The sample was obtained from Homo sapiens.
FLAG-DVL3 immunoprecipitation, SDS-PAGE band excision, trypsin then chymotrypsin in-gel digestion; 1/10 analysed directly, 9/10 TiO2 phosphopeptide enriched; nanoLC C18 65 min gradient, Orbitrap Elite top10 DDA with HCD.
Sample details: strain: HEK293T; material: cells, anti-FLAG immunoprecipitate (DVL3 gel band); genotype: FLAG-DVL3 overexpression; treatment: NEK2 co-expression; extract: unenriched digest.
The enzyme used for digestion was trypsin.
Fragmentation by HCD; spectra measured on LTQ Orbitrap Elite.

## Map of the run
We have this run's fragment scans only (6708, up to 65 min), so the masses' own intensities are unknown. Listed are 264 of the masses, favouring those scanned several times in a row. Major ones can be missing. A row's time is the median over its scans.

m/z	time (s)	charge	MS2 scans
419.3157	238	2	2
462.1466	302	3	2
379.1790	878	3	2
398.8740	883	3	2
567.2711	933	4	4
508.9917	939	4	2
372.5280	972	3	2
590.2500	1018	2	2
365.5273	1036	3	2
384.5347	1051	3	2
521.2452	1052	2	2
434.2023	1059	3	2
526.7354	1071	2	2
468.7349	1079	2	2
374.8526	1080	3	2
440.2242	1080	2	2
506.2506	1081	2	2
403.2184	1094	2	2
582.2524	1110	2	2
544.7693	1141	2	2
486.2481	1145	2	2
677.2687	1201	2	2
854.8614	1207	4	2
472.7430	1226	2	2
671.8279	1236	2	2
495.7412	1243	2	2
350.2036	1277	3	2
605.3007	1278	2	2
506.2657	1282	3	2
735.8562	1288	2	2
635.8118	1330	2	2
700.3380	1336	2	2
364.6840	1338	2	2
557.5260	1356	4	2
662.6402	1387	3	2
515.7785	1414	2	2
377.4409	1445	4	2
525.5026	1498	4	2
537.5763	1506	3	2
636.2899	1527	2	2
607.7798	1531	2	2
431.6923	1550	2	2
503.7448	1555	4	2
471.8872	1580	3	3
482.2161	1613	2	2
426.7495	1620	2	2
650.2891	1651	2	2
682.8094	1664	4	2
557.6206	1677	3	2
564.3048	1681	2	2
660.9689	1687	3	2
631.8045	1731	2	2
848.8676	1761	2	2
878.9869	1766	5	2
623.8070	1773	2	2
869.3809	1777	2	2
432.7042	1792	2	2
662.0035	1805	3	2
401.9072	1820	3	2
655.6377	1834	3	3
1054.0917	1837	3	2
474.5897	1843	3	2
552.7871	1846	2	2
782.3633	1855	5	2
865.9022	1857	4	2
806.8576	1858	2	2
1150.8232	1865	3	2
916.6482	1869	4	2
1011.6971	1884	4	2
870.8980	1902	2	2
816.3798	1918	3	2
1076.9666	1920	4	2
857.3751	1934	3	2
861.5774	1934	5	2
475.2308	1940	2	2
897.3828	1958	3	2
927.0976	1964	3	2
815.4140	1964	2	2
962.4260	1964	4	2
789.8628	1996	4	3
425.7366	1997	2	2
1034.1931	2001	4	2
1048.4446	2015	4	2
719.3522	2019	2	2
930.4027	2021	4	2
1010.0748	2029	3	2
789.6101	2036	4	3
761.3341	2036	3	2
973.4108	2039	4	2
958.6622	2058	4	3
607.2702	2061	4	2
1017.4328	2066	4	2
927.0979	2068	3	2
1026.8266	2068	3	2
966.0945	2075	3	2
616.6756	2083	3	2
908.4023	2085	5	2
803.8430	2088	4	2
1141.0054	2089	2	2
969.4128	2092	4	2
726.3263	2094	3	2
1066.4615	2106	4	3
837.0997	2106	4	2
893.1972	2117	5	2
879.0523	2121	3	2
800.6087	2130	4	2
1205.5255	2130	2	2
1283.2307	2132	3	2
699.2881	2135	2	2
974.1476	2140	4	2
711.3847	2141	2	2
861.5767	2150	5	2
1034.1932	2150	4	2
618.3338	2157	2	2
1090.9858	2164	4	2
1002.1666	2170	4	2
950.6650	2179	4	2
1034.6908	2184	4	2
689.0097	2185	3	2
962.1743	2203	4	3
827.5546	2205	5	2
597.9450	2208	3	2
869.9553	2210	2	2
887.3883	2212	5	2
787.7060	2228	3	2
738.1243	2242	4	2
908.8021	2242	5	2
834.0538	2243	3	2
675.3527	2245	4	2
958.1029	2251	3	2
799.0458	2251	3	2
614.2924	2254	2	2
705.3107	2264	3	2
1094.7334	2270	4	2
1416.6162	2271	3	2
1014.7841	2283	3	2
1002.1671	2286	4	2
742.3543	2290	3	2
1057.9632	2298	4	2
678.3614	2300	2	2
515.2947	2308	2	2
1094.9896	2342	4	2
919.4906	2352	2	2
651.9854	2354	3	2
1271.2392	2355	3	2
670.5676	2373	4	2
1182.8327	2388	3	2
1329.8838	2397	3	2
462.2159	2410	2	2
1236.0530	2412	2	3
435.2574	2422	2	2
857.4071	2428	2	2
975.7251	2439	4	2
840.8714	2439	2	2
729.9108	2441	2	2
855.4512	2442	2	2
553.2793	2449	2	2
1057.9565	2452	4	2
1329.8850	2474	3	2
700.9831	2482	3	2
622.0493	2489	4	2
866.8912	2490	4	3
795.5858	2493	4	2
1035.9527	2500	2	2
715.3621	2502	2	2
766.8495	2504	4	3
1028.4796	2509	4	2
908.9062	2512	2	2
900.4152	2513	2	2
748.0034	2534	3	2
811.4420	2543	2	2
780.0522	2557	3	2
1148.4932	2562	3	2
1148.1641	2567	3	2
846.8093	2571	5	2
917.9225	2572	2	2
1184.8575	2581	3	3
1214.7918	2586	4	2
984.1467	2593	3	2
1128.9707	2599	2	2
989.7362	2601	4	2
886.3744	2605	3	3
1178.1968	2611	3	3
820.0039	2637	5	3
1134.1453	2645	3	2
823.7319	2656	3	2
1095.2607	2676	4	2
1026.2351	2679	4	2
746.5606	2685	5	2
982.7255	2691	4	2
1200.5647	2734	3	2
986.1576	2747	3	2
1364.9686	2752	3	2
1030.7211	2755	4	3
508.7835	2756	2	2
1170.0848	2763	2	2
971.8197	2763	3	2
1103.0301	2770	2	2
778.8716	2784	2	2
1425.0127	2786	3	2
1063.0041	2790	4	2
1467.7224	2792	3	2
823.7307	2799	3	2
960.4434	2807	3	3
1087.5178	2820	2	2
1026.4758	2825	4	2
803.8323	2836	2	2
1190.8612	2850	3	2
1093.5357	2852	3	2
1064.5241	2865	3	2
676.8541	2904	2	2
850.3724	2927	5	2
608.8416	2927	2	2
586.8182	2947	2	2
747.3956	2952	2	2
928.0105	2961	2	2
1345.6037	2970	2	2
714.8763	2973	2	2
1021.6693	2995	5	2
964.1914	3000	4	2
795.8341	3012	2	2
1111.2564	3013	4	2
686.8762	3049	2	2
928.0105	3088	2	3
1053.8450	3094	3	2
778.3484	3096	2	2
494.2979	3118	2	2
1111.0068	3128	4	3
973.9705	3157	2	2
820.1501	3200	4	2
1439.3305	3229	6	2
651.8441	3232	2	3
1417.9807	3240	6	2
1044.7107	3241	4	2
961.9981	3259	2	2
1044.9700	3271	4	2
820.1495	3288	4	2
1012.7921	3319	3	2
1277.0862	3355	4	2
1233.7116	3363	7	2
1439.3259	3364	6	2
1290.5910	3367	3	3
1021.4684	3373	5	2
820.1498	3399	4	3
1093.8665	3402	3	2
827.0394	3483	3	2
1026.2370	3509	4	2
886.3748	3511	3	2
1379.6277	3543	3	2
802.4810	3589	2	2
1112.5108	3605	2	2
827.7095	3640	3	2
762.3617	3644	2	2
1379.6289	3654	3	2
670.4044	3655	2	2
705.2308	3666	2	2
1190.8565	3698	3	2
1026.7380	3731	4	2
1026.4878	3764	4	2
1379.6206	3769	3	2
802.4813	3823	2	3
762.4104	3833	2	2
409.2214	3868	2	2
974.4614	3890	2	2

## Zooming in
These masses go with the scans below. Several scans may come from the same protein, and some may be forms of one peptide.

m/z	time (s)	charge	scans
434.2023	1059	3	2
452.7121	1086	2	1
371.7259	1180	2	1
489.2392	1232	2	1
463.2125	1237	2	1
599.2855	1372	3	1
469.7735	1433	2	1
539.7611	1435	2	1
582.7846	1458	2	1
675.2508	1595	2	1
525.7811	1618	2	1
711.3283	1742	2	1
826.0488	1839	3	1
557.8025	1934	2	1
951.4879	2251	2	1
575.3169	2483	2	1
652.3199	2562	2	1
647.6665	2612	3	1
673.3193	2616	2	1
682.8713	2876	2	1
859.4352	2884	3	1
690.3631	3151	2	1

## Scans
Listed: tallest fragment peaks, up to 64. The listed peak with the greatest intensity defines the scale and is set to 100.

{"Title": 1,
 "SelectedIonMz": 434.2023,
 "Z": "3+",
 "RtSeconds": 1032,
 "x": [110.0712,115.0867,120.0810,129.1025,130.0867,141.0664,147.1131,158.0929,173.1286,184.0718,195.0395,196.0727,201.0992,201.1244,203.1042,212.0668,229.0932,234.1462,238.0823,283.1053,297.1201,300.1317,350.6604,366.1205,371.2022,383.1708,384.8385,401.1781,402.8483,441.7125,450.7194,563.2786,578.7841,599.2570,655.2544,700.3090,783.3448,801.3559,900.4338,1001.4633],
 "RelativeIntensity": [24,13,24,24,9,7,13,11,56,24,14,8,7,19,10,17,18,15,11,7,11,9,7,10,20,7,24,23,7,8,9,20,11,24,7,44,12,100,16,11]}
Peak labels: y1 +K at 147.1131, y2 +S at 234.1462, y3 +H at 371.2022, y4 +C[+125.0477] at 599.2570, y5 +T at 700.3090, y5²⁺ at 350.6604, y6 +T at 801.3559, y7 +V at 900.4338, y7²⁺ at 450.7194, y8 +T at 1001.4633, b2 +NN at 229.0932, b3 +A at 300.1317, b4 +T at 401.1781, y1-H2O at 129.1025, y1-NH3 at 130.0867, y6-H2O at 783.3448, y7-H2O²⁺ at 441.7125, b2-NH3 at 212.0668, b3-NH3 at 283.1053, b4-H2O at 383.1708, a2 at 201.0992, internal TV-CO at 173.1286, internal TV at 201.1244, internal TT at 203.1042, internal C[+125.0477]H at 366.1205, H immonium at 110.0712
Best match: NNATVTTC[+125.0477]HSK
Chance of being right: 90%
Protein: C-1-tetrahydrofolate synthase, cytoplasmic (MTHFD1, P11586)

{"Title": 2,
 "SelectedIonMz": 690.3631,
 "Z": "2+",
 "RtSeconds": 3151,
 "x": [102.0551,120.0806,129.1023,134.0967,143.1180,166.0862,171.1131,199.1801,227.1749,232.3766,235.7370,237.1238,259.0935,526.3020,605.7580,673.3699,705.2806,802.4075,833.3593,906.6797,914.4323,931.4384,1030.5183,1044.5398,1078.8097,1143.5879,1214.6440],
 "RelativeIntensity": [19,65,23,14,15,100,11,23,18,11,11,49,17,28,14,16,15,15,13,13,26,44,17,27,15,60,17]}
Peak labels: y1 +F at 166.0862, y2 +A at 237.1238, b2 +LL at 227.1749, b5 +NNA at 526.3020, b6 +F at 673.3699, b7 +E at 802.4075, b8 +E at 931.4384, b9 +L at 1044.5398, b10 +V at 1143.5879, b11 +A at 1214.6440, b8-NH3 at 914.4323, a2 at 199.1801, internal VA-CO at 143.1180, internal VA at 171.1131, internal EE at 259.0935, E immonium at 102.0551, F immonium at 120.0806
Best match: LLNNAFEELVAF
Chance of being right: 99%
Protein: DNA replication licensing factor MCM3 (MCM3, P25205)

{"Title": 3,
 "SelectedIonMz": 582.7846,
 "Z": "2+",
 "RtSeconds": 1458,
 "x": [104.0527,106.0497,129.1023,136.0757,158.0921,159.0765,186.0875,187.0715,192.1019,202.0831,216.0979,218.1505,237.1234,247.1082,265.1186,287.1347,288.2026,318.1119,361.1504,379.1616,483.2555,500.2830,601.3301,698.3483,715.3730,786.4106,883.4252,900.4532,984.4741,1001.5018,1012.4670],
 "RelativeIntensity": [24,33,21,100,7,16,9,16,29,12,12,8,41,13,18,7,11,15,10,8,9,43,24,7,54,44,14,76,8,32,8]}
Peak labels: y2 +RL at 288.2026, y4 +PD at 500.2830, y5 +T at 601.3301, y6 +N at 715.3730, y7 +A at 786.4106, y8 +N at 900.4532, y9 +T at 1001.5018, b2 +YT at 265.1186, b3 +N at 379.1616, y4-NH3 at 483.2555, y6-NH3 at 698.3483, y8-NH3 at 883.4252, y9-NH3 at 984.4741, b2-H2O at 247.1082, b3-H2O at 361.1504, a2 at 237.1234, internal NA-CO at 158.0921, internal NA at 186.0875, internal TN at 216.0979, internal TNA at 287.1347, Y immonium at 136.0757
Best match: YTNANTPDRL
Chance of being right: 99%
Protein: Chymotrypsinogen A (P00766, Bos taurus), a common contaminant

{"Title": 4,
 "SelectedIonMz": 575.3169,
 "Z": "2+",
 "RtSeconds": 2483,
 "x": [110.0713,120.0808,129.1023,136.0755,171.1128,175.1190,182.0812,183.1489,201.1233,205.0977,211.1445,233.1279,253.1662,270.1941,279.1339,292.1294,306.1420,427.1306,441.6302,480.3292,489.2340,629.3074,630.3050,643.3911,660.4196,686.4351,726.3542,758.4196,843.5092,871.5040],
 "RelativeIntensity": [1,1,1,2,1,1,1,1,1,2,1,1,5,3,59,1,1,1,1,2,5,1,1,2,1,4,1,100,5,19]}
Peak labels: y1 +Y at 182.0812, y2 +P at 279.1339, b2 +LR at 270.1941, b4 +PL at 480.3292, b5 +Y at 643.3911, b6 +D at 758.4196, b7 +I at 871.5040, y4-H2O at 489.2340, b2-NH3 at 253.1662, a7 at 843.5092, internal PL-CO at 183.1489, internal PL at 211.1445, Y immonium at 136.0755
Best match: LRPLYDIPY
Chance of being right: 99%
Protein: Staphylococcal nuclease domain-containing protein 1 (SND1, Q7KZF4)

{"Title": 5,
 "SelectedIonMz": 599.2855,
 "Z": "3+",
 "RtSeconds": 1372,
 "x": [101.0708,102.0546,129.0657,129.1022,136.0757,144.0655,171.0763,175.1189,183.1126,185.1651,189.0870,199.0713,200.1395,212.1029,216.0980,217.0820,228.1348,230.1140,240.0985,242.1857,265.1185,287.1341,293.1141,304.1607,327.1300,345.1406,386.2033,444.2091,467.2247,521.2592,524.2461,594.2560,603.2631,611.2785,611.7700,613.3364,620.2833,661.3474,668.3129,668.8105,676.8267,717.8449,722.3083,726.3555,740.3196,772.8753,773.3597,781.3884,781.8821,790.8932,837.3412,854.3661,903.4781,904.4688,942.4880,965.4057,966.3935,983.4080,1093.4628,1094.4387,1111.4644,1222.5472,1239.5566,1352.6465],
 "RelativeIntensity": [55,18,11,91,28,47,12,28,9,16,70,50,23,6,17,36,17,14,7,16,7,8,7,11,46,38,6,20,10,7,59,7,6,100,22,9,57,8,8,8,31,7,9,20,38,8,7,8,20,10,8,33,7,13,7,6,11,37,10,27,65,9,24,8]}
Peak labels: y1 +R at 175.1189, y2 +E at 304.1607, y3 +Y at 467.2247, y4 +G at 524.2461, y5 +S at 611.2785, y6 +E at 740.3196, y7 +N at 854.3661, y8 +E at 983.4080, y9 +Q at 1111.4644, y10 +K at 1239.5566, y10²⁺ at 620.2833, y11 +I at 1352.6465, y11²⁺ at 676.8267, y12²⁺ +V at 726.3555, b2 +DT at 217.0820, b3 +Q at 345.1406, b4 +V at 444.2091, b8 at 942.4880, y2-NH3 at 287.1341, y5-NH3 at 594.2560, y6-H2O at 722.3083, y7-NH3 at 837.3412, y9-H2O at 1093.4628, y9-NH3 at 1094.4387, y10-NH3²⁺ at 611.7700, y11-NH3²⁺ at 668.3129, y12-NH3²⁺ at 717.8449, y13-H2O²⁺ at 781.3884, y13-NH3²⁺ at 781.8821, b2-H2O at 199.0713, b3-H2O at 327.1300, a2 at 189.0870, internal QV-CO at 200.1395, internal TQ-H2O at 212.1029, internal QV at 228.1348, internal TQ at 230.1140, internal IK at 242.1857, internal YE-CO at 265.1185, internal YE at 293.1141, internal KQE at 386.2033, Q immonium at 101.0708, E immonium at 102.0546, Y immonium at 136.0757, y11-NH3²⁺ M+1 at 668.8105
Best match: DTQVIKQENESGYER
Chance of being right: 99%
Protein: Heterogeneous nuclear ribonucleoprotein U-like protein 1 (HNRNPUL1, Q9BUJ2)

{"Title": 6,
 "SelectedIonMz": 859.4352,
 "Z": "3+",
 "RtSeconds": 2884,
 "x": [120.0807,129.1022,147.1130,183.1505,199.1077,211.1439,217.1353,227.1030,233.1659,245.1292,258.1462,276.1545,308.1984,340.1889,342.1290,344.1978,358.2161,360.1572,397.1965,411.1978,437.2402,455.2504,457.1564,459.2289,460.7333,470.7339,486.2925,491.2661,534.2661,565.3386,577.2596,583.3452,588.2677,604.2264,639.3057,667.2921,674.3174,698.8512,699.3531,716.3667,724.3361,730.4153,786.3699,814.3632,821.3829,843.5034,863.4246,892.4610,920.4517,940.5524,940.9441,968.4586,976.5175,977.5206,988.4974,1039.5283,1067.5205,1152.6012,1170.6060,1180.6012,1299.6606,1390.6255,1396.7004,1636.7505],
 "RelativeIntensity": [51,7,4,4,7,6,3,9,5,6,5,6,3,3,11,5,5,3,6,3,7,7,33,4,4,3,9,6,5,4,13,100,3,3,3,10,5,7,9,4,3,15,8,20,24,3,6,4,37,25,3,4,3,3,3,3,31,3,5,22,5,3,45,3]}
Peak labels: y1 +K at 147.1130, y2 +E at 276.1545, y4 +PI at 486.2925, y5 +P at 583.3452, y6 +F at 730.4153, y7 +L at 843.5034, y8 +P at 940.5524, y10 +DD at 1170.6060, y11 +E at 1299.6606, y12 +P at 1396.7004, y12²⁺ at 698.8512, b5 at 577.2596, b6 +P at 674.3174, b7 +F at 821.3829, b7²⁺ at 411.1978, b8 +V at 920.4517, b8²⁺ at 460.7333, b9 +F at 1067.5205, b9²⁺ at 534.2661, b10 +I at 1180.6012, b14 at 1636.7505, y1-H2O at 129.1022, y2-H2O at 258.1462, y5-H2O at 565.3386, y10-H2O at 1152.6012, a8 at 892.4610, a9 at 1039.5283, internal IP-CO at 183.1505, internal PE-CO at 199.1077, internal IP at 211.1439, internal PF-CO at 217.1353, internal PE at 227.1030, internal PF at 245.1292, internal PPI at 308.1984, internal IPE at 340.1889, internal EDP at 342.1290, internal PFV at 344.1978, internal DPF at 360.1572, internal PPIE at 437.2402, internal PEDD at 457.1564, internal PFVF at 491.2661, internal PEDDPL at 667.2921, F immonium at 120.0807, y12²⁺ M+1 at 699.3531
Best match: GFKEDPFVFIPEDDPLFPPIEK
Chance of being right: 99%
Protein: RNA cytosine C(5)-methyltransferase NSUN2 (NSUN2, Q08J23)

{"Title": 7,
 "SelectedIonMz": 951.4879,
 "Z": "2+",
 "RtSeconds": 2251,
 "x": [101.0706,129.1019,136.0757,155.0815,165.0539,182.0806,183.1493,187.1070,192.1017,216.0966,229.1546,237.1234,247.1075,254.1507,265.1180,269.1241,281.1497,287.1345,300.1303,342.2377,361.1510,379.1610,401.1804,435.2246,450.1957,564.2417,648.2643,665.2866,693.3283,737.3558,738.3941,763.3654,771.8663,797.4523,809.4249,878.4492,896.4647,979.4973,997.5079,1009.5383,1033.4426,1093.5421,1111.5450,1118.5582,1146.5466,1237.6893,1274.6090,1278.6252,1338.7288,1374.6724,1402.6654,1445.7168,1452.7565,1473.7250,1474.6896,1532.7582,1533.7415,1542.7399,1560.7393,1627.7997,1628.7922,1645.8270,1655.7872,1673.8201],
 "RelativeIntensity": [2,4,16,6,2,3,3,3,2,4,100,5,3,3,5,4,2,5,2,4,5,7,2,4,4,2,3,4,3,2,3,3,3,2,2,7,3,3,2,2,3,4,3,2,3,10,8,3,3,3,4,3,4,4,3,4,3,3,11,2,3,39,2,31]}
Against scan 3, this peptide measures about 737.41 Da heavier. Recurring here: scan 3's b2 and b3. Moved by the same mass: that scan's y4 to 1237.6893 (y11 here), y5 to 1338.7288 (y12 here).
Peak labels: y2 +PL at 229.1546, y3 +L at 342.2377, y11 at 1237.6893, y12 +T at 1338.7288, b2 +YT at 265.1180, b3 +N at 379.1610, b4 +A at 450.1957, b5 +N at 564.2417, b6 +T at 665.2866, b10 at 1146.5466, b11 +Q at 1274.6090, b12 +Q at 1402.6654, b13²⁺ +A at 737.3558, b14 +S at 1560.7393, b15 +L at 1673.8201, b2-H2O at 247.1075, b3-H2O at 361.1510, b6-NH3 at 648.2643, b12-NH3²⁺ at 693.3283, b14-H2O at 1542.7399, b14-H2O²⁺ at 771.8663, a2 at 237.1234, a10 at 1118.5582, a12 at 1374.6724, a15 at 1645.8270, internal TN at 216.0966, internal TNA-H2O at 269.1241, internal TNA at 287.1345, internal NAN at 300.1303, Q immonium at 101.0706, Y immonium at 136.0757
Best match: YTNANTPDRLQQASLPL
Chance of being right: 99%
Protein: Chymotrypsinogen A (P00766, Bos taurus), a common contaminant

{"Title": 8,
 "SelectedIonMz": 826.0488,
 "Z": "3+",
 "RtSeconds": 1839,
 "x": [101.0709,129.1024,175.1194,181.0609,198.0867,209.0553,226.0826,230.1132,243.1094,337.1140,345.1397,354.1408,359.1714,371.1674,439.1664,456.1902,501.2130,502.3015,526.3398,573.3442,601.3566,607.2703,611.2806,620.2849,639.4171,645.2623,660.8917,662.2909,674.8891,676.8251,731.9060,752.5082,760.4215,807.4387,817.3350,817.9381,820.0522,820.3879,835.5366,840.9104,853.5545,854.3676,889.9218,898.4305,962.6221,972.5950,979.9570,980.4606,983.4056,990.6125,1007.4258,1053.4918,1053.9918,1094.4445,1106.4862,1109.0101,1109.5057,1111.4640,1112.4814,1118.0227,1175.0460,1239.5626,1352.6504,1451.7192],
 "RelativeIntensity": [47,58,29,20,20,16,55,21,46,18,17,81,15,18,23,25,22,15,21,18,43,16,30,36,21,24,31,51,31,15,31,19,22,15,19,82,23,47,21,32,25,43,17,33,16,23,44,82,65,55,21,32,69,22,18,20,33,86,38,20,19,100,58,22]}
Relative to scan 5, the neutral mass is about 680.29 Da heavier. The peaks in common include that scan's y5, y7, y8, y9, y10, y10²⁺, y11 and y11²⁺.
Peak labels: y1 +R at 175.1194, y5 at 611.2806, y7 +NE at 854.3676, y8 +E at 983.4056, y9 +Q at 1111.4640, y10 +K at 1239.5626, y10²⁺ at 620.2849, y11 +I at 1352.6504, y11²⁺ at 676.8251, y12 +V at 1451.7192, y14²⁺ +TQ at 840.9104, y15²⁺ +D at 898.4305, y16²⁺ +Y at 979.9570, y17²⁺ +F at 1053.4918, b2 +QN at 243.1094, b3 +Q at 371.1674, y9-NH3 at 1094.4445, y15-NH3²⁺ at 889.9218, y18-NH3²⁺ at 1109.0101, b2-NH3 at 226.0826, b3-NH3 at 354.1408, b4-NH3 at 501.2130, b8-H2O at 1007.4258, b9-H2O at 1106.4862, a1 at 101.0709, prec-H2O³⁺ at 820.0522, prec-NH3³⁺ at 820.3879, internal TQ at 230.1132, internal DTQ at 345.1397, y16²⁺ M+1 at 980.4606, y17²⁺ M+1 at 1053.9918, y18-NH3²⁺ M+1 at 1109.5057
Best match: QNQFYDTQVIKQENESGYER
Chance of being right: 99%
Protein: Heterogeneous nuclear ribonucleoprotein U-like protein 1 (HNRNPUL1, Q9BUJ2)

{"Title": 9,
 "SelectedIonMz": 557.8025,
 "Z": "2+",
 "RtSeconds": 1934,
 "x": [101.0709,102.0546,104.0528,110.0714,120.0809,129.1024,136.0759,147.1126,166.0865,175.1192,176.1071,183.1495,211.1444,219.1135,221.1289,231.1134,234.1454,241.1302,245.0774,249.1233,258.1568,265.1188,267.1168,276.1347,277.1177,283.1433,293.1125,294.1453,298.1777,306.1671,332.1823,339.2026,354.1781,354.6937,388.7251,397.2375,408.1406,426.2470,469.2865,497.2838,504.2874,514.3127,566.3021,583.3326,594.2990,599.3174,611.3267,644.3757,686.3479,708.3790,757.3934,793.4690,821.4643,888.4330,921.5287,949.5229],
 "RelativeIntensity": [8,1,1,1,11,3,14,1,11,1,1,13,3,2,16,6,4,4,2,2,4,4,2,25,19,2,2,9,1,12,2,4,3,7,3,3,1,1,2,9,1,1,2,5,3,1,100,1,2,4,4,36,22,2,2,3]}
Peak labels: y1 +F at 166.0865, y2 +Q at 294.1453, y4 +PI at 504.2874, b2 +TR at 258.1568, b4 +PA at 426.2470, b5 +A at 497.2838, b6 +N at 611.3267, b6²⁺ at 306.1671, b7 +P at 708.3790, b7²⁺ at 354.6937, b8 +I at 821.4643, b9 +Q at 949.5229, y2-H2O at 276.1347, y2-NH3 at 277.1177, b2-NH3 at 241.1302, b6-NH3 at 594.2990, a5 at 469.2865, a6 at 583.3326, a8 at 793.4690, a9 at 921.5287, internal PI-CO at 183.1495, internal PI at 211.1444, internal PIQ at 339.2026, internal PAAN at 354.1781, Q immonium at 101.0709, F immonium at 120.0809
Best match: TRPAANPIQF
Chance of being right: 99%
Protein: Ribonucleoside-diphosphate reductase large subunit (RRM1, P23921)

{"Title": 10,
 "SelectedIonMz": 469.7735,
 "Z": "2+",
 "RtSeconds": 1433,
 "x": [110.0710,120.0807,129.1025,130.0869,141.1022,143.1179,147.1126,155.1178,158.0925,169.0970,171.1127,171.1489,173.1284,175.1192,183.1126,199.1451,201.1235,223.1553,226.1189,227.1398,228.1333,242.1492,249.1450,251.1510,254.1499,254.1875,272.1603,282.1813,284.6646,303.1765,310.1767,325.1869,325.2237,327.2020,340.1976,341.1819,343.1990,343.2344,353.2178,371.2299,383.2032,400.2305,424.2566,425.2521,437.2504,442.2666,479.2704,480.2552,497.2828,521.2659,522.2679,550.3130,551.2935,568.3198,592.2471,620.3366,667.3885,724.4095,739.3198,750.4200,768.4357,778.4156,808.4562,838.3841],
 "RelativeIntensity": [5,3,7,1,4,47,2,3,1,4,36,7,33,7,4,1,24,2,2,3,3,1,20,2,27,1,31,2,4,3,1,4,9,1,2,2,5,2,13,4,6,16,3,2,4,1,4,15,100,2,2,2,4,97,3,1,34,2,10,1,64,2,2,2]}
Peak labels: y1 +R at 175.1192, y3 +GA at 303.1765, y4 +P at 400.2305, y5 +P at 497.2828, y5²⁺ at 249.1450, y6 +A at 568.3198, y6²⁺ at 284.6646, y7 +V at 667.3885, y8 +T at 768.4357, b2 +AV at 171.1127, b3 +T at 272.1603, b4 +V at 371.2299, b5 +A at 442.2666, y1-NH3 at 158.0925, y4-NH3 at 383.2032, y5-NH3 at 480.2552, y6-NH3 at 551.2935, y8-H2O at 750.4200, y9-H2O²⁺ at 425.2521, b3-H2O at 254.1499, b4-H2O at 353.2178, b5-H2O at 424.2566, a2 at 143.1179, a4 at 343.2344, internal AP-CO at 141.1022, internal AP at 169.0970, internal VT-CO at 173.1284, internal VT-H2O at 183.1126, internal VT at 201.1235, internal PGA at 226.1189
Best match: AVTVAPPGAR
Chance of being right: 99%
Protein: Heterogeneous nuclear ribonucleoprotein U (HNRNPU, Q00839)

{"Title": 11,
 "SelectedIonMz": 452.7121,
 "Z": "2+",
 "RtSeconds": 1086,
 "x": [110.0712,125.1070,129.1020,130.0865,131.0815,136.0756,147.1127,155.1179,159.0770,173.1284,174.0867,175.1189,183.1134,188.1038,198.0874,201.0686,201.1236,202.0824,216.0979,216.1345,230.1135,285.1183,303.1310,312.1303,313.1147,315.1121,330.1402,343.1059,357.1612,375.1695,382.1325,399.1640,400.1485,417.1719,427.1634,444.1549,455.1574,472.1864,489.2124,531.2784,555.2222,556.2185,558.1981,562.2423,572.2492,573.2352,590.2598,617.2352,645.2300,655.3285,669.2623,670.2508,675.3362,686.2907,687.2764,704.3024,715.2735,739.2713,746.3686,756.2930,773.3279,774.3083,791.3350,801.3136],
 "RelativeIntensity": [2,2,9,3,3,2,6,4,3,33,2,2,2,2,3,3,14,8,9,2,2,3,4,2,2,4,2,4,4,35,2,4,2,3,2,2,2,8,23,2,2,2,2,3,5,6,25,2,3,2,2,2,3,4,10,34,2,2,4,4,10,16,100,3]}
Peak labels: y1 +K at 147.1127, y2 +C[+125.0477] at 375.1695, y3 +N at 489.2124, y4 +T at 590.2598, y5 +N at 704.3024, y6 +S at 791.3350, b2 +LS at 201.1236, y1-H2O at 129.1020, y1-NH3 at 130.0865, y2-H2O at 357.1612, y3-NH3 at 472.1864, y4-H2O at 572.2492, y4-NH3 at 573.2352, y5-H2O at 686.2907, y5-NH3 at 687.2764, y6-H2O at 773.3279, y6-NH3 at 774.3083, b2-H2O at 183.1134, a2 at 173.1284, internal SN-CO at 174.0867, internal NT-CO at 188.1038, internal NT-H2O at 198.0874, internal SN at 202.0824, internal NT at 216.0979, internal SNT-H2O at 285.1183, internal SNT at 303.1310, internal NTN-H2O at 312.1303, internal NC[+125.0477]-CO at 315.1121, internal NTN at 330.1402, internal NC[+125.0477] at 343.1059, internal SNTN at 417.1719, internal TNC[+125.0477] at 444.1549, internal NTNC[+125.0477] at 558.1981
Best match: LSNTNC[+125.0477]K
Chance of being right: 90%
Protein: Chymotrypsinogen A (P00766, Bos taurus), a common contaminant

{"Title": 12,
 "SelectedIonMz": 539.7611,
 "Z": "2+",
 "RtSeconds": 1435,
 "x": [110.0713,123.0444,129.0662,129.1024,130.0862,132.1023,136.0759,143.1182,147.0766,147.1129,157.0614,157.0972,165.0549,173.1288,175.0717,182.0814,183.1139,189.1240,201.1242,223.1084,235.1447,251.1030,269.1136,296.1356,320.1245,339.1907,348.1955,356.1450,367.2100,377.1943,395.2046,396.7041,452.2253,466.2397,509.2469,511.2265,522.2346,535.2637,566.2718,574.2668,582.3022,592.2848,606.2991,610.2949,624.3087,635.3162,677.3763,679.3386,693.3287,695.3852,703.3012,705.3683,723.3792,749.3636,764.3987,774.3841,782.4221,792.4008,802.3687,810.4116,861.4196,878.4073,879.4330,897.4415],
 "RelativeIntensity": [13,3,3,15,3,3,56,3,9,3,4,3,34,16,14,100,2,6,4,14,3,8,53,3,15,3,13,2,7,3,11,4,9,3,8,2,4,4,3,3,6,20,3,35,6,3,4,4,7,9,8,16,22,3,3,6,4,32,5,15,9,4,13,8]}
Peak labels: y1 +Y at 182.0814, y2 +S at 269.1136, y3 +S at 356.1450, b2 +VG at 157.0972, b4 +TH at 395.2046, b5 +G at 452.2253, b6 +G at 509.2469, b7 +T at 610.2949, b8 +L at 723.3792, b9 +S at 810.4116, b10 +S at 897.4415, y2-H2O at 251.1030, b4-H2O at 377.1943, b7-H2O at 592.2848, b8-H2O at 705.3683, b9-H2O at 792.4008, b9-H2O²⁺ at 396.7041, b10-H2O at 879.4330, a2 at 129.1024, a4 at 367.2100, a7 at 582.3022, a8 at 695.3852, internal SS-CO at 147.0766, internal SS-H2O at 157.0614, internal LS-CO at 173.1288, internal SS at 175.0717, internal LS-H2O at 183.1139, internal LS at 201.1242, internal GTH at 296.1356, H immonium at 110.0713, Y immonium at 136.0759
Best match: VGTHGGTLSSY
Chance of being right: 99%
Protein: WD repeat-containing protein 70 (WDR70, Q9NW82)

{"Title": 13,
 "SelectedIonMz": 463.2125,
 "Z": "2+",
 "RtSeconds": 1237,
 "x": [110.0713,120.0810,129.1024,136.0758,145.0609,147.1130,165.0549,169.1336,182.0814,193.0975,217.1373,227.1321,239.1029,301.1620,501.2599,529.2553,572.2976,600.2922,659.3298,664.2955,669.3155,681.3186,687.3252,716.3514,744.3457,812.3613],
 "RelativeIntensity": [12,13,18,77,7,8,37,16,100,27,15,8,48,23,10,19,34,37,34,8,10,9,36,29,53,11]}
Peak labels: y1 +Y at 182.0814, y2 +G at 239.1029, b2 +SG at 145.0609, b3 +R at 301.1620, b5 +PM at 529.2553, b6 +A at 600.2922, b7 +S at 687.3252, b8 +G at 744.3457, b7-H2O at 669.3155, a5 at 501.2599, a6 at 572.2976, a7 at 659.3298, a8 at 716.3514, Y immonium at 136.0758
Best match: SGRPMASGY
Chance of being right: 99%
Protein: A-kinase anchor protein 8-like (AKAP8L, Q9ULX6)

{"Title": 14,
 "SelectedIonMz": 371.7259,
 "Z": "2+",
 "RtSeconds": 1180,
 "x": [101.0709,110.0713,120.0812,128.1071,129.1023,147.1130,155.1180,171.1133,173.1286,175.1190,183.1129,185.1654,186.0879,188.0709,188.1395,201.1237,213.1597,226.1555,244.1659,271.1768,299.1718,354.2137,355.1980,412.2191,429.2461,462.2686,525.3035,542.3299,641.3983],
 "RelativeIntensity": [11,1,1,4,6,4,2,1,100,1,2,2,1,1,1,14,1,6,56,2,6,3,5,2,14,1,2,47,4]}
Peak labels: y1 +K at 147.1130, y2 +P at 244.1659, y4 +GQ at 429.2461, y5 +L at 542.3299, y6 +V at 641.3983, b2 +TV at 201.1237, y1-H2O at 129.1023, y2-H2O at 226.1555, y3-H2O at 354.2137, y3-NH3 at 355.1980, y4-NH3 at 412.2191, y5-NH3 at 525.3035, b2-H2O at 183.1129, a2 at 173.1286, internal LG at 171.1133, internal VL-CO at 185.1654, internal GQ at 186.0879, internal VL at 213.1597, internal LGQ at 299.1718, Q immonium at 101.0709
Best match: TVLGQPK
Chance of being right: 99%
Protein: Immunoglobulin lambda-1 light chain (P0DOX8) (or a close relative)

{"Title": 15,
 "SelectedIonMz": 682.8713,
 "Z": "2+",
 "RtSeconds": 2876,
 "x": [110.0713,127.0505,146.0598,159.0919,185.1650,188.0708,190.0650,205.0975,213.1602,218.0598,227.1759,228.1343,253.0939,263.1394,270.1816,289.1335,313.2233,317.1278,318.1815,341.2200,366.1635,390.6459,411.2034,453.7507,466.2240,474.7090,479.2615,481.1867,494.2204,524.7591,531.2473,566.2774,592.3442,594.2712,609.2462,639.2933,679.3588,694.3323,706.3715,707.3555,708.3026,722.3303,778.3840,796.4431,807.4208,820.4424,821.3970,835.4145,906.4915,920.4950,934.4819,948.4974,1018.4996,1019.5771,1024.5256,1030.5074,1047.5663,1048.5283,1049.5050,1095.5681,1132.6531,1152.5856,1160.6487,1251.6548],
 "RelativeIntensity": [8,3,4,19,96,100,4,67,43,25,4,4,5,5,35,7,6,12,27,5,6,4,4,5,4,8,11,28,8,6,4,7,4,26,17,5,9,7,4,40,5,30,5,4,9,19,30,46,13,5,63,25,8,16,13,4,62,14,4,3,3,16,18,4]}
Peak labels: y1 +W at 205.0975, y2 +L at 318.1815, y6 at 796.4431, y8 +PM at 1024.5256, y9 +A at 1095.5681, y10 +G at 1152.5856, y11 +V at 1251.6548, b2 +IV at 213.1602, b3 +G at 270.1816, b4 +A at 341.2200, b7 +PMH at 706.3715, b8 +D at 821.3970, b8²⁺ at 411.2034, b9 +L at 934.4819, b10 +L at 1047.5663, b11 +L at 1160.6487, a2 at 185.1650, a4 at 313.2233, a9 at 906.4915, a10 at 1019.5771, a11 at 1132.6531, internal LL at 227.1759, internal VGA at 228.1343, internal HD at 253.0939, internal HDLL at 479.2615, internal PMHD at 481.1867, internal PMHDL at 594.2712, internal PMHDLL at 707.3555, H immonium at 110.0713, W immonium at 159.0919
Best match: IVGAPMHDLLLW
Chance of being right: 99%
Protein: C-1-tetrahydrofolate synthase, cytoplasmic (MTHFD1, P11586)

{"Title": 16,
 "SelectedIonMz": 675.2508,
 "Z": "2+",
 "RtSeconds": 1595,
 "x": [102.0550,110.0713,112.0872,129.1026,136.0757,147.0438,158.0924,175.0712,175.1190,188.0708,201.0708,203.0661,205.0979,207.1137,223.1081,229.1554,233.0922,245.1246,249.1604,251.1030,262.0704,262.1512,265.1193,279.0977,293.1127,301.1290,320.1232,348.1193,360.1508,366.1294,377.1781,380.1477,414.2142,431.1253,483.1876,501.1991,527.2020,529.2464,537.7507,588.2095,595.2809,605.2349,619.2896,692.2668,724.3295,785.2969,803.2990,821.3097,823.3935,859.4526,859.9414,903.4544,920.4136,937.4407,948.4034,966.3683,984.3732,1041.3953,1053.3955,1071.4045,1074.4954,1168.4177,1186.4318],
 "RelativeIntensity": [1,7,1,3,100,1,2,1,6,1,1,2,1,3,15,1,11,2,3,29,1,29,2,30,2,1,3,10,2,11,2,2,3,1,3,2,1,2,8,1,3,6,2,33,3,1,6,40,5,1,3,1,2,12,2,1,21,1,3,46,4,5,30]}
Peak labels: y1 +R at 175.1190, y2 +S at 262.1512, y3 +D at 377.1781, y4 +C[+125.0477] at 605.2349, y5 +S at 692.2668, y6 +E at 821.3097, y7 +Y at 984.3732, y8 +S at 1071.4045, y9 +D at 1186.4318, b2 +YD at 279.0977, b3 +S at 366.1294, y1-NH3 at 158.0924, y2-NH3 at 245.1246, y3-NH3 at 360.1508, y4-NH3 at 588.2095, y6-H2O at 803.2990, y7-H2O at 966.3683, y8-H2O at 1053.3955, y8-H2O²⁺ at 527.2020, y9-H2O at 1168.4177, b3-H2O at 348.1193, a2 at 251.1030, internal DS-CO at 175.0712, internal DS at 203.0661, internal YE-CO at 265.1193, internal YE at 293.1127, internal SYE at 380.1477, internal SC[+125.0477]D at 431.1253, E immonium at 102.0550, R-NH3 immonium at 112.0872, Y immonium at 136.0757
Best match: YDSYESC[+125.0477]DSR
Chance of being right: 90%
Protein: A-kinase anchor protein 8-like (AKAP8L, Q9ULX6)

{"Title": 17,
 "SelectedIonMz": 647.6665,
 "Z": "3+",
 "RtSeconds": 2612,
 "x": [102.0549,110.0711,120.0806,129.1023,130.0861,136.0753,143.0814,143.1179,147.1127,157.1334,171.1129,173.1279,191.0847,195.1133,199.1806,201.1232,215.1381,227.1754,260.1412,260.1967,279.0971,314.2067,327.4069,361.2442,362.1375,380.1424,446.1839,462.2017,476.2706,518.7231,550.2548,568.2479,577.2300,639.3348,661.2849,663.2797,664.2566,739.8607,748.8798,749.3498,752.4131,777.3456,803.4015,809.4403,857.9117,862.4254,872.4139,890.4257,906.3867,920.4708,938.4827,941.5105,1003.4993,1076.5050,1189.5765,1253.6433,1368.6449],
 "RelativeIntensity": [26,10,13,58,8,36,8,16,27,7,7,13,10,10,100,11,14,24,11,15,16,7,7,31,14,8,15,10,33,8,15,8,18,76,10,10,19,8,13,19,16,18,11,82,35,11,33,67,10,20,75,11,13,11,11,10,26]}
Peak labels: y1 +K at 147.1127, y2 +L at 260.1967, y3 +T at 361.2442, y4 +D at 476.2706, y5 +Y at 639.3348, y6 +I at 752.4131, y7 +G at 809.4403, y8 +E at 938.4827, y12 at 1368.6449, y13²⁺ +K at 748.8798, y15²⁺ +SM at 857.9117, b2 +LL at 227.1754, b3 +S at 314.2067, b7 at 803.4015, b8 +S at 890.4257, b11 +IEG at 1189.5765, y1-H2O at 129.1023, y1-NH3 at 130.0861, y8-H2O at 920.4708, b8-H2O at 872.4139, a2 at 199.1806, internal GI-CO at 143.1179, internal GI at 171.1129, internal LS-CO at 173.1279, internal LS at 201.1232, internal TL at 215.1381, internal MK at 260.1412, internal YD at 279.0971, internal YDT-H2O at 362.1375, internal YDT at 380.1424, internal SMKD at 462.2017, E immonium at 102.0549, Y immonium at 136.0753
Best match: LLSMKDDSIEGIYDTLK
Chance of being right: 99%
Protein: Ribonucleoside-diphosphate reductase large subunit (RRM1, P23921)

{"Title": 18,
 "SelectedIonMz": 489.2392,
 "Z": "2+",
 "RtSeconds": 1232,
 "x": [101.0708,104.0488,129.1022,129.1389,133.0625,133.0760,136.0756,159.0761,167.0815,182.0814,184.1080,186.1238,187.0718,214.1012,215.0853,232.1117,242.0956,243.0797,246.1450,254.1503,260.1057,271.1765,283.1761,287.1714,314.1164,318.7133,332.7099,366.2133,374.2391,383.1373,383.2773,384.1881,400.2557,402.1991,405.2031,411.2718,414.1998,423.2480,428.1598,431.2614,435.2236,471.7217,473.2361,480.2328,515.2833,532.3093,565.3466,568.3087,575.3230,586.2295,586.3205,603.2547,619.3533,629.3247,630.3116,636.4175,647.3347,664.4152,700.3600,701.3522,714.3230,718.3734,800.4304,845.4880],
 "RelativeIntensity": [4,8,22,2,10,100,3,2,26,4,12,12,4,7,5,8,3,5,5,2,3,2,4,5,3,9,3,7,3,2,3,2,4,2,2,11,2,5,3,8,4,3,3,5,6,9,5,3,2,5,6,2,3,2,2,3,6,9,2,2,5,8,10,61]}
Peak labels: y1 +N at 133.0625, y2 +L at 246.1450, y3 +K at 374.2391, y4 +G at 431.2614, y5 +T at 532.3093, y6 +D at 647.3347, y7 +A at 718.3734, b2 +QM at 260.1057, y5-NH3 at 515.2833, y6-H2O at 629.3247, y6-NH3 at 630.3116, y7-H2O at 700.3600, y7-NH3 at 701.3522, b2-H2O at 242.0956, b2-NH3 at 243.0797, b3-NH3 at 314.1164, b4-H2O at 428.1598, b6-H2O at 586.2295, b7-H2O at 714.3230, a1 at 101.0708, a2 at 232.1117, prec-H2O²⁺ at 480.2328, internal TGK at 287.1714, internal TGKL at 400.2557, internal DTGK at 402.1991
Best match: QMADTGKLN
Chance of being right: 99%
Protein: Heterogeneous nuclear ribonucleoprotein U (HNRNPU, Q00839)

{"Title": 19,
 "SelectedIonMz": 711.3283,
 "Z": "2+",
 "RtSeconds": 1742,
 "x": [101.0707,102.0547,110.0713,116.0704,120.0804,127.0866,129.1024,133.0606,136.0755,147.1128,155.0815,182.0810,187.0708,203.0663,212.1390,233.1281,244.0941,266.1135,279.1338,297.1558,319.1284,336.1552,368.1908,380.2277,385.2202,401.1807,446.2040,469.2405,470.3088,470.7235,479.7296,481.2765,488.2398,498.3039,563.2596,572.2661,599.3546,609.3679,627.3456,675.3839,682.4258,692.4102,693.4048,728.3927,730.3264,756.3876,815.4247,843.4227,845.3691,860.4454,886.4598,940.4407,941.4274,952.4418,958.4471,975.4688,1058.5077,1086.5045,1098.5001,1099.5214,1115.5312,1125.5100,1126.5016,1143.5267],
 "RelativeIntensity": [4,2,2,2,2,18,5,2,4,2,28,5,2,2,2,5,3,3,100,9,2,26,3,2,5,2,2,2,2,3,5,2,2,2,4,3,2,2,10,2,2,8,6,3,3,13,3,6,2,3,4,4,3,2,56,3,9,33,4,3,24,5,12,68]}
Peak labels: y1 +Y at 182.0810, y2 +P at 279.1338, y3 +G at 336.1552, b3 +IDR at 385.2202, b4 +I at 498.3039, b5 +E at 627.3456, b6 +E at 756.3876, b7 +S at 843.4227, b8 +D at 958.4471, b8²⁺ at 479.7296, b9 +Q at 1086.5045, b10 +G at 1143.5267, b10²⁺ at 572.2661, y4-H2O at 446.2040, b3-NH3 at 368.1908, b4-NH3 at 481.2765, b8-H2O at 940.4407, b8-NH3 at 941.4274, b8-H2O²⁺ at 470.7235, b10-H2O at 1125.5100, b10-NH3 at 1126.5016, b10-H2O²⁺ at 563.2596, a4 at 470.3088, a5 at 599.3546, a6 at 728.3927, a7 at 815.4247, a9 at 1058.5077, a10 at 1115.5312, internal GP-CO at 127.0866, internal GP at 155.0815, internal SD at 203.0663, internal DQ at 244.0941, Q immonium at 101.0707, E immonium at 102.0547, Y immonium at 136.0755
Best match: IDRIEESDQGPY
Chance of being right: 99%
Protein: Probable ATP-dependent RNA helicase DDX23 (DDX23, Q9BUQ8)

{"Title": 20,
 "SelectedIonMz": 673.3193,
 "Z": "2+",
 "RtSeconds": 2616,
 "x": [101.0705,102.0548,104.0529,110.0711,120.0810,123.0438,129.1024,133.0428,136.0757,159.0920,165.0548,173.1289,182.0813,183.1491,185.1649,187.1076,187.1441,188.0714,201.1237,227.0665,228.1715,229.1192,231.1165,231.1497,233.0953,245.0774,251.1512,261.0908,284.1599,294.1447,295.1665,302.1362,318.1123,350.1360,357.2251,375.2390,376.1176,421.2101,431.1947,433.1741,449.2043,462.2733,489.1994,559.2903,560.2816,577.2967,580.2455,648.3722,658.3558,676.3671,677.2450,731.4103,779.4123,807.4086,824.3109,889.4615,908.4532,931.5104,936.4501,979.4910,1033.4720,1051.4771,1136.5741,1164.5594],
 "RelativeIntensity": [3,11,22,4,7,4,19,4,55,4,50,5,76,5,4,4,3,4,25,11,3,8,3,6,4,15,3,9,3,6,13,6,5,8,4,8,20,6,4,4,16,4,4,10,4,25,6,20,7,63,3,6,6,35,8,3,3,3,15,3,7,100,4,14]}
Peak labels: y1 +Y at 182.0813, y2 +L at 295.1665, b2 +KV at 228.1715, b3 +F at 375.2390, b4 +S at 462.2733, b5 +D at 577.2967, b6 +V at 676.3671, b7 +M at 807.4086, b8 +E at 936.4501, b9 +D at 1051.4771, b10 +L at 1164.5594, b3-H2O at 357.2251, b5-H2O at 559.2903, b6-H2O at 658.3558, b9-H2O at 1033.4720, a6 at 648.3722, a7 at 779.4123, a8 at 908.4532, a10 at 1136.5741, internal DL-CO at 201.1237, internal ED-H2O at 227.0665, internal DL at 229.1192, internal VM at 231.1165, internal ME-CO at 233.0953, internal ED at 245.0774, internal ME at 261.0908, internal SDV at 302.1362, internal FSD at 350.1360, internal MED at 376.1176, internal SDVM at 433.1741, internal VFSD at 449.2043, internal MEDL at 489.1994, E immonium at 102.0548, M immonium at 104.0529, F immonium at 120.0810, Y immonium at 136.0757
Best match: KVFSDVMEDLY
Chance of being right: 99%
Protein: Ribonucleoside-diphosphate reductase large subunit (RRM1, P23921)

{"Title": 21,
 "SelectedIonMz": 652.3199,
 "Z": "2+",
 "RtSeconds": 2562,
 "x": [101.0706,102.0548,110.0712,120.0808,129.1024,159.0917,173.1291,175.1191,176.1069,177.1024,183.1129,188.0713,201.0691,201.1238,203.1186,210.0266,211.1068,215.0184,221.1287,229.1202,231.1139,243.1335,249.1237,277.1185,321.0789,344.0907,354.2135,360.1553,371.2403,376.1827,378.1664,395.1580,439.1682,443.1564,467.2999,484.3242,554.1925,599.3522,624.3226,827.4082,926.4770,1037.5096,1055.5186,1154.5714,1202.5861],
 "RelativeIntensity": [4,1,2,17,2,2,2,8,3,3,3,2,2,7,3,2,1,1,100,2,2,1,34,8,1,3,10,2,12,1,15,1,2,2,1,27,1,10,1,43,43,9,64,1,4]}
Peak labels: y1 +R at 175.1191, y3 +PV at 371.2403, y4 +L at 484.3242, y5 +D at 599.3522, y6 +C[+125.0477] at 827.4082, y7 +V at 926.4770, y8 +E at 1055.5186, y9 +F at 1202.5861, b2 +TF at 249.1237, b3 +E at 378.1664, y3-NH3 at 354.2135, y4-NH3 at 467.2999, y8-H2O at 1037.5096, b2-H2O at 231.1139, b3-H2O at 360.1553, a2 at 221.1287, internal EV-CO at 201.1238, internal EV-H2O at 211.1068, internal EV at 229.1202, internal FE at 277.1185, internal C[+125.0477]D at 344.0907, internal VC[+125.0477]D at 443.1564, E immonium at 102.0548, F immonium at 120.0808
Best match: TFEVC[+125.0477]DLPVR
Chance of being right: 90%
Protein: Coatomer subunit beta' (COPB2, P35606)

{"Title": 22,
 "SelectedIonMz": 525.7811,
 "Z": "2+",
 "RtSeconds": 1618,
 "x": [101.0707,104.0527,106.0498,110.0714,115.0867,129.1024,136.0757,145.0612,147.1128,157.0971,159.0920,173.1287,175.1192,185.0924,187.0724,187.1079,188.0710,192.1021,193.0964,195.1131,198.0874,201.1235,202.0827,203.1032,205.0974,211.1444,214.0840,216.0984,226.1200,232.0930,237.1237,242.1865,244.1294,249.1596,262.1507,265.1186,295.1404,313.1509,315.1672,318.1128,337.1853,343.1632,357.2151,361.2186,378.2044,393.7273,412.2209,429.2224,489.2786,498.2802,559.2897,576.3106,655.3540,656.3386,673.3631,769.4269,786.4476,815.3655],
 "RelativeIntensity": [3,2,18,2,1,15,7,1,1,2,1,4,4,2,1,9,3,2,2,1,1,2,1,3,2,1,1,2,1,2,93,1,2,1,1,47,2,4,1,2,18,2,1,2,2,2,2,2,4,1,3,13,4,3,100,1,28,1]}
Peak labels: y1 +R at 175.1192, y2 +S at 262.1507, y3 +V at 361.2186, y4 +Q at 489.2786, y5 +S at 576.3106, y6 +P at 673.3631, y6²⁺ at 337.1853, y7 +L at 786.4476, y7²⁺ at 393.7273, b2 +TY at 265.1186, b3 +L at 378.2044, y5-NH3 at 559.2897, y6-H2O at 655.3540, y6-NH3 at 656.3386, y7-NH3 at 769.4269, a2 at 237.1237, internal PS-CO at 157.0971, internal PS at 185.0924, internal VS at 187.1079, internal SQ-H2O at 198.0874, internal LP at 211.1444, internal SQ at 216.0984, internal PSQ-H2O at 295.1404, internal PSQ at 313.1509, internal SQV at 315.1672, internal PSQV at 412.2209, Q immonium at 101.0707, Y immonium at 136.0757
Best match: TYLPSQVSR
Chance of being right: 99%
Protein: Coatomer subunit beta' (COPB2, P35606)

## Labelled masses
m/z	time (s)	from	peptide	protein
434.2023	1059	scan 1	NNATVTTC[+125.0477]HSK	MTHFD1
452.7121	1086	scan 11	LSNTNC[+125.0477]K	Chymotrypsinogen A (P00766) of Bos taurus, a contaminant
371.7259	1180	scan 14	TVLGQPK	Immunoglobulin lambda-1 light chain (P0DOX8) (or a close relative)
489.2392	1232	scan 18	QMADTGKLN	HNRNPU
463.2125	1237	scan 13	SGRPMASGY	AKAP8L
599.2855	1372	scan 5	DTQVIKQENESGYER	HNRNPUL1
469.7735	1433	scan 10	AVTVAPPGAR	HNRNPU
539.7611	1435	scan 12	VGTHGGTLSSY	WDR70
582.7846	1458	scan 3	YTNANTPDRL	Chymotrypsinogen A (P00766) of Bos taurus, a contaminant
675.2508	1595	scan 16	YDSYESC[+125.0477]DSR	AKAP8L
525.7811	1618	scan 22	TYLPSQVSR	COPB2
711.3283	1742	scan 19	IDRIEESDQGPY	DDX23
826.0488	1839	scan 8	QNQFYDTQVIKQENESGYER	HNRNPUL1
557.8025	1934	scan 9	TRPAANPIQF	RRM1
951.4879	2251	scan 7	YTNANTPDRLQQASLPL	Chymotrypsinogen A (P00766) of Bos taurus, a contaminant
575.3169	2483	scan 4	LRPLYDIPY	SND1
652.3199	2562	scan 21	TFEVC[+125.0477]DLPVR	COPB2
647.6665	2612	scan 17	LLSMKDDSIEGIYDTLK	RRM1
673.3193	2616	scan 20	KVFSDVMEDLY	RRM1
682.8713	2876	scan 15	IVGAPMHDLLLW	MTHFD1
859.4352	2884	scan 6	GFKEDPFVFIPEDDPLFPPIEK	NSUN2
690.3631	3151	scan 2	LLNNAFEELVAF	MCM3

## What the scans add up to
- Scans 1 and 15: 2 peptides of C-1-tetrahydrofolate synthase, cytoplasmic (MTHFD1, P11586). These scans cover residues 176-198 of its 935 residues.
- Scans 3, 7 and 11: 3 peptides of Chymotrypsinogen A (P00766, Bos taurus), a common contaminant. These scans cover residues 146-169 of its 245 residues.
- Scans 5 and 8: 2 peptides of Heterogeneous nuclear ribonucleoprotein U-like protein 1 (HNRNPUL1, Q9BUJ2). These scans cover residues 107-126 of its 856 residues.
- Scans 9, 17 and 20: 3 peptides of Ribonucleoside-diphosphate reductase large subunit (RRM1, P23921). These scans cover residues 92-102, 220-236 and 741-750 of its 792 residues.
- Scans 10 and 18: 2 peptides of Heterogeneous nuclear ribonucleoprotein U (HNRNPU, Q00839). These scans cover residues 195-204 and 545-553 of its 825 residues.
- Scans 13 and 16: 2 peptides of A-kinase anchor protein 8-like (AKAP8L, Q9ULX6). These scans cover residues 122-131 and 189-197 of its 646 residues.
- Scans 21 and 22: 2 peptides of Coatomer subunit beta' (COPB2, P35606). These scans cover residues 52-61 and 760-768 of its 906 residues.